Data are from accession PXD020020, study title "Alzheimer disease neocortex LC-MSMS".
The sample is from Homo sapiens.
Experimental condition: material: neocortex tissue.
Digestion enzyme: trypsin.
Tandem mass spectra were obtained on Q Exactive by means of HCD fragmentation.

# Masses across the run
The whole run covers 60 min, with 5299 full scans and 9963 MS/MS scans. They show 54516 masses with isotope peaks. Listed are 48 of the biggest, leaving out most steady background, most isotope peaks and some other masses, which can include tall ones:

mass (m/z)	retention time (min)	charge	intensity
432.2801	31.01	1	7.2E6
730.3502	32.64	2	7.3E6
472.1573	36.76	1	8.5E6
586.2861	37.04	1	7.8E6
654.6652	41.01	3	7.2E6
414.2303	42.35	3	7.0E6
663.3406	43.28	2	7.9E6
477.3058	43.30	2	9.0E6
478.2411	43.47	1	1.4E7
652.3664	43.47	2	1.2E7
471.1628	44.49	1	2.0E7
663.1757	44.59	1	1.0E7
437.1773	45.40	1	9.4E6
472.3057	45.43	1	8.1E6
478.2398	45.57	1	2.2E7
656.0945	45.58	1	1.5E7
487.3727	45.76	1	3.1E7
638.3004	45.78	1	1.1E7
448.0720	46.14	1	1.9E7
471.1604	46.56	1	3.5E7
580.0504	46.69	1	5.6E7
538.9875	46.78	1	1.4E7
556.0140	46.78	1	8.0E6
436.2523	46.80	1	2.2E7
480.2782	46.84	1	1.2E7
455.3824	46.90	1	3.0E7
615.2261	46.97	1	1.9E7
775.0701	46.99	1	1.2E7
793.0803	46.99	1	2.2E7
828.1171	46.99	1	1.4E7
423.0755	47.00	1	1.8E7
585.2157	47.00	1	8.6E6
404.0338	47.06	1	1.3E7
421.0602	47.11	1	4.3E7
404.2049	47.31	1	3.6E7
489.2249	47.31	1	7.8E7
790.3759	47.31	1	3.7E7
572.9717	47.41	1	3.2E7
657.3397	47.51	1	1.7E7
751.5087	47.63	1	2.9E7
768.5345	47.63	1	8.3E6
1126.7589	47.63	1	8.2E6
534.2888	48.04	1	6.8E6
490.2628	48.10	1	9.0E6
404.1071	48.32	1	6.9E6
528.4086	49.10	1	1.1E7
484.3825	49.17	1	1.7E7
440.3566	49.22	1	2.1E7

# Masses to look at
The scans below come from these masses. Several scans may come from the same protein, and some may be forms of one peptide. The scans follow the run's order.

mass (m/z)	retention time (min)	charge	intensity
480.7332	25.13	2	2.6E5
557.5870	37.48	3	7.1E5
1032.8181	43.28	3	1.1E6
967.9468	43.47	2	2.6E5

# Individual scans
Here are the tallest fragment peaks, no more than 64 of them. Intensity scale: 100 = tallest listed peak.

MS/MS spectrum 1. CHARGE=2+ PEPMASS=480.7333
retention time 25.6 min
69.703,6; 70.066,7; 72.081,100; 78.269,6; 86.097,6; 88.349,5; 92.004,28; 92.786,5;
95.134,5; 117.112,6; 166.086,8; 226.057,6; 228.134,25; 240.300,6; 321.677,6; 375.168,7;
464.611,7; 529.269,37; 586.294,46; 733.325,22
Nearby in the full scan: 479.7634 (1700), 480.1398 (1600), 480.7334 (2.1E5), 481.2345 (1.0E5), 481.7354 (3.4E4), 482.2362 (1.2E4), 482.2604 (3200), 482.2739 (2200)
Proposed sequence: AGVM[+15.9949]GPP[+15.9949]GSR
Confidence: doubtful
From: Collagen alpha-2(I) chain (COL1A2, P08123), if the peptide is right
Explained peaks: 529.269 -> y5; 586.294 -> y6; 733.325 -> y7; 228.134 -> b3; 375.168 -> b4; 70.066 -> imm. P; 72.081 -> imm. V

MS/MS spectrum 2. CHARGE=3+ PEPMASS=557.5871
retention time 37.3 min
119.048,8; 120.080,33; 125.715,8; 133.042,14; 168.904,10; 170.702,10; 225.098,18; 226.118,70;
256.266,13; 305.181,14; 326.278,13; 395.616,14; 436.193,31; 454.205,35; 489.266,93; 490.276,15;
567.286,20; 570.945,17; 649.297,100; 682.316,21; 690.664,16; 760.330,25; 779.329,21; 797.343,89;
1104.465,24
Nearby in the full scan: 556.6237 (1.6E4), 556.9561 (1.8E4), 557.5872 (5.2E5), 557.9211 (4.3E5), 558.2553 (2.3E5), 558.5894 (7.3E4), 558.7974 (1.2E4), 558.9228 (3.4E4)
Proposed sequence: HSQTIDDPQC[+57.0215]PSGTK
Confidence: confident
From: Collagen alpha-1(IV) chain (COL4A1, P02462)
Explained peaks: 305.181 -> y3; 489.266 -> y5; 649.297 -> y6; 1104.465 -> y10; 225.098 -> b2; 454.205 -> b4; 567.286 -> b5; 682.316 -> b6; 797.343 -> b7; 760.330 -> y7-NH3; 436.193 -> b4-H2O; 779.329 -> b7-H2O; 226.118 -> internal PQ; 133.042 -> imm. C(cam)

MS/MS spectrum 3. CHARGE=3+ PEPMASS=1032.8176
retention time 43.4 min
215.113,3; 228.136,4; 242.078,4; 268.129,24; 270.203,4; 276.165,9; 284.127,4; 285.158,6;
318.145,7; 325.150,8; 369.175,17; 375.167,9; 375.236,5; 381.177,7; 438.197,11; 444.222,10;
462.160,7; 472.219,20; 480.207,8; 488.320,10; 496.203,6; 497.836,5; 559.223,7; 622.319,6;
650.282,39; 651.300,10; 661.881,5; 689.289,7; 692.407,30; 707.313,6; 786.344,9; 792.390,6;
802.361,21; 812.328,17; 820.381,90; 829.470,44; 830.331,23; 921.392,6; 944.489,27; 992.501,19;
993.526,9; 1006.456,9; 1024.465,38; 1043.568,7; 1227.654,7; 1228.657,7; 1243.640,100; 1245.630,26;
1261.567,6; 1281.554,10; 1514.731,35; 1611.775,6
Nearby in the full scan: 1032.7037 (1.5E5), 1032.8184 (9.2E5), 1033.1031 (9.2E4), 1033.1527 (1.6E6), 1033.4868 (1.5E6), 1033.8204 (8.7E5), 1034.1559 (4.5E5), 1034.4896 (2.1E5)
Proposed sequence: GFP[+15.9949]GPP[+15.9949]GPDGLP[+15.9949]GSM[+15.9949]GPP[+15.9949]GTP[+15.9949]SVDHGFLVTR
Confidence: doubtful
Other candidates: GFP[+15.9949]GPP[+15.9949]GPDGLP[+15.9949]GSMGP[+15.9949]P[+15.9949]GTP[+15.9949]SVDHGFLVTR (doubtful)
The site of the modification is ambiguous.
From: Collagen alpha-1(IV) chain (COL4A1, P02462), if the peptide is right
Explained peaks, taking the likeliest candidate: 276.165 -> y2; 375.236 -> y3; 488.320 -> y4; 692.407 -> y6; 829.470 -> y7; 944.489 -> y8; 1043.568 -> y9; 1243.640 -> y11; 622.319 -> y11²⁺; 1514.731 -> y14; 318.145 -> b3; 375.167 -> b4; 472.219 -> b5; 1024.465 -> b11; 1281.554 -> b14; 1006.456 -> b11-H2O; 444.222 -> a5; 268.129 -> internal P[+15.9949]GP; 325.150 -> internal GPP[+15.9949]G; 369.175 -> internal PP[+15.9949]GT; 381.177 -> internal P[+15.9949]GPP[+15.9949]; 438.197 -> internal P[+15.9949]GPP[+15.9949]G; 480.207 -> internal PP[+15.9949]GPD

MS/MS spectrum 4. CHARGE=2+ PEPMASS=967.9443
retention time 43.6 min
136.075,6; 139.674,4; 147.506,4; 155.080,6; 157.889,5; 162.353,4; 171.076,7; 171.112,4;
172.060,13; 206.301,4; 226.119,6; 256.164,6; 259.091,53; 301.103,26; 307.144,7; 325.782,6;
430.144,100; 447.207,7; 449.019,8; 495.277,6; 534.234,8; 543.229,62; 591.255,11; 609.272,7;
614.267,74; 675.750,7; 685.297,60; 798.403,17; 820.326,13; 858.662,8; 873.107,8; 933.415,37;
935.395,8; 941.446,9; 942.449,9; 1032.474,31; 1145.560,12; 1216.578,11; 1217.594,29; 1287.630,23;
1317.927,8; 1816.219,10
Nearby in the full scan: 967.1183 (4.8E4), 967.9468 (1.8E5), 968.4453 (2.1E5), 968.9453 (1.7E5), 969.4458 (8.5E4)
Proposed sequence: unknown

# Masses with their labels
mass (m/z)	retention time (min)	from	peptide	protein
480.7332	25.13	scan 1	AGVM[+15.9949]GPP[+15.9949]GSR (only a guess)	COL1A2, if the peptide is right
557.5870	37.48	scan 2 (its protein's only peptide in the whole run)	HSQTIDDPQC[+57.0215]PSGTK	COL4A1 (rests on one peptide)
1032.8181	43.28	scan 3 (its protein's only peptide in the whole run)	GFP[+15.9949]GPP[+15.9949]GPDGLP[+15.9949]GSM[+15.9949]GPP[+15.9949]GTP[+15.9949]SVDHGFLVTR (only a guess)	COL4A1, if the peptide is right (rests on one peptide)
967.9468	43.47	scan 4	no label	-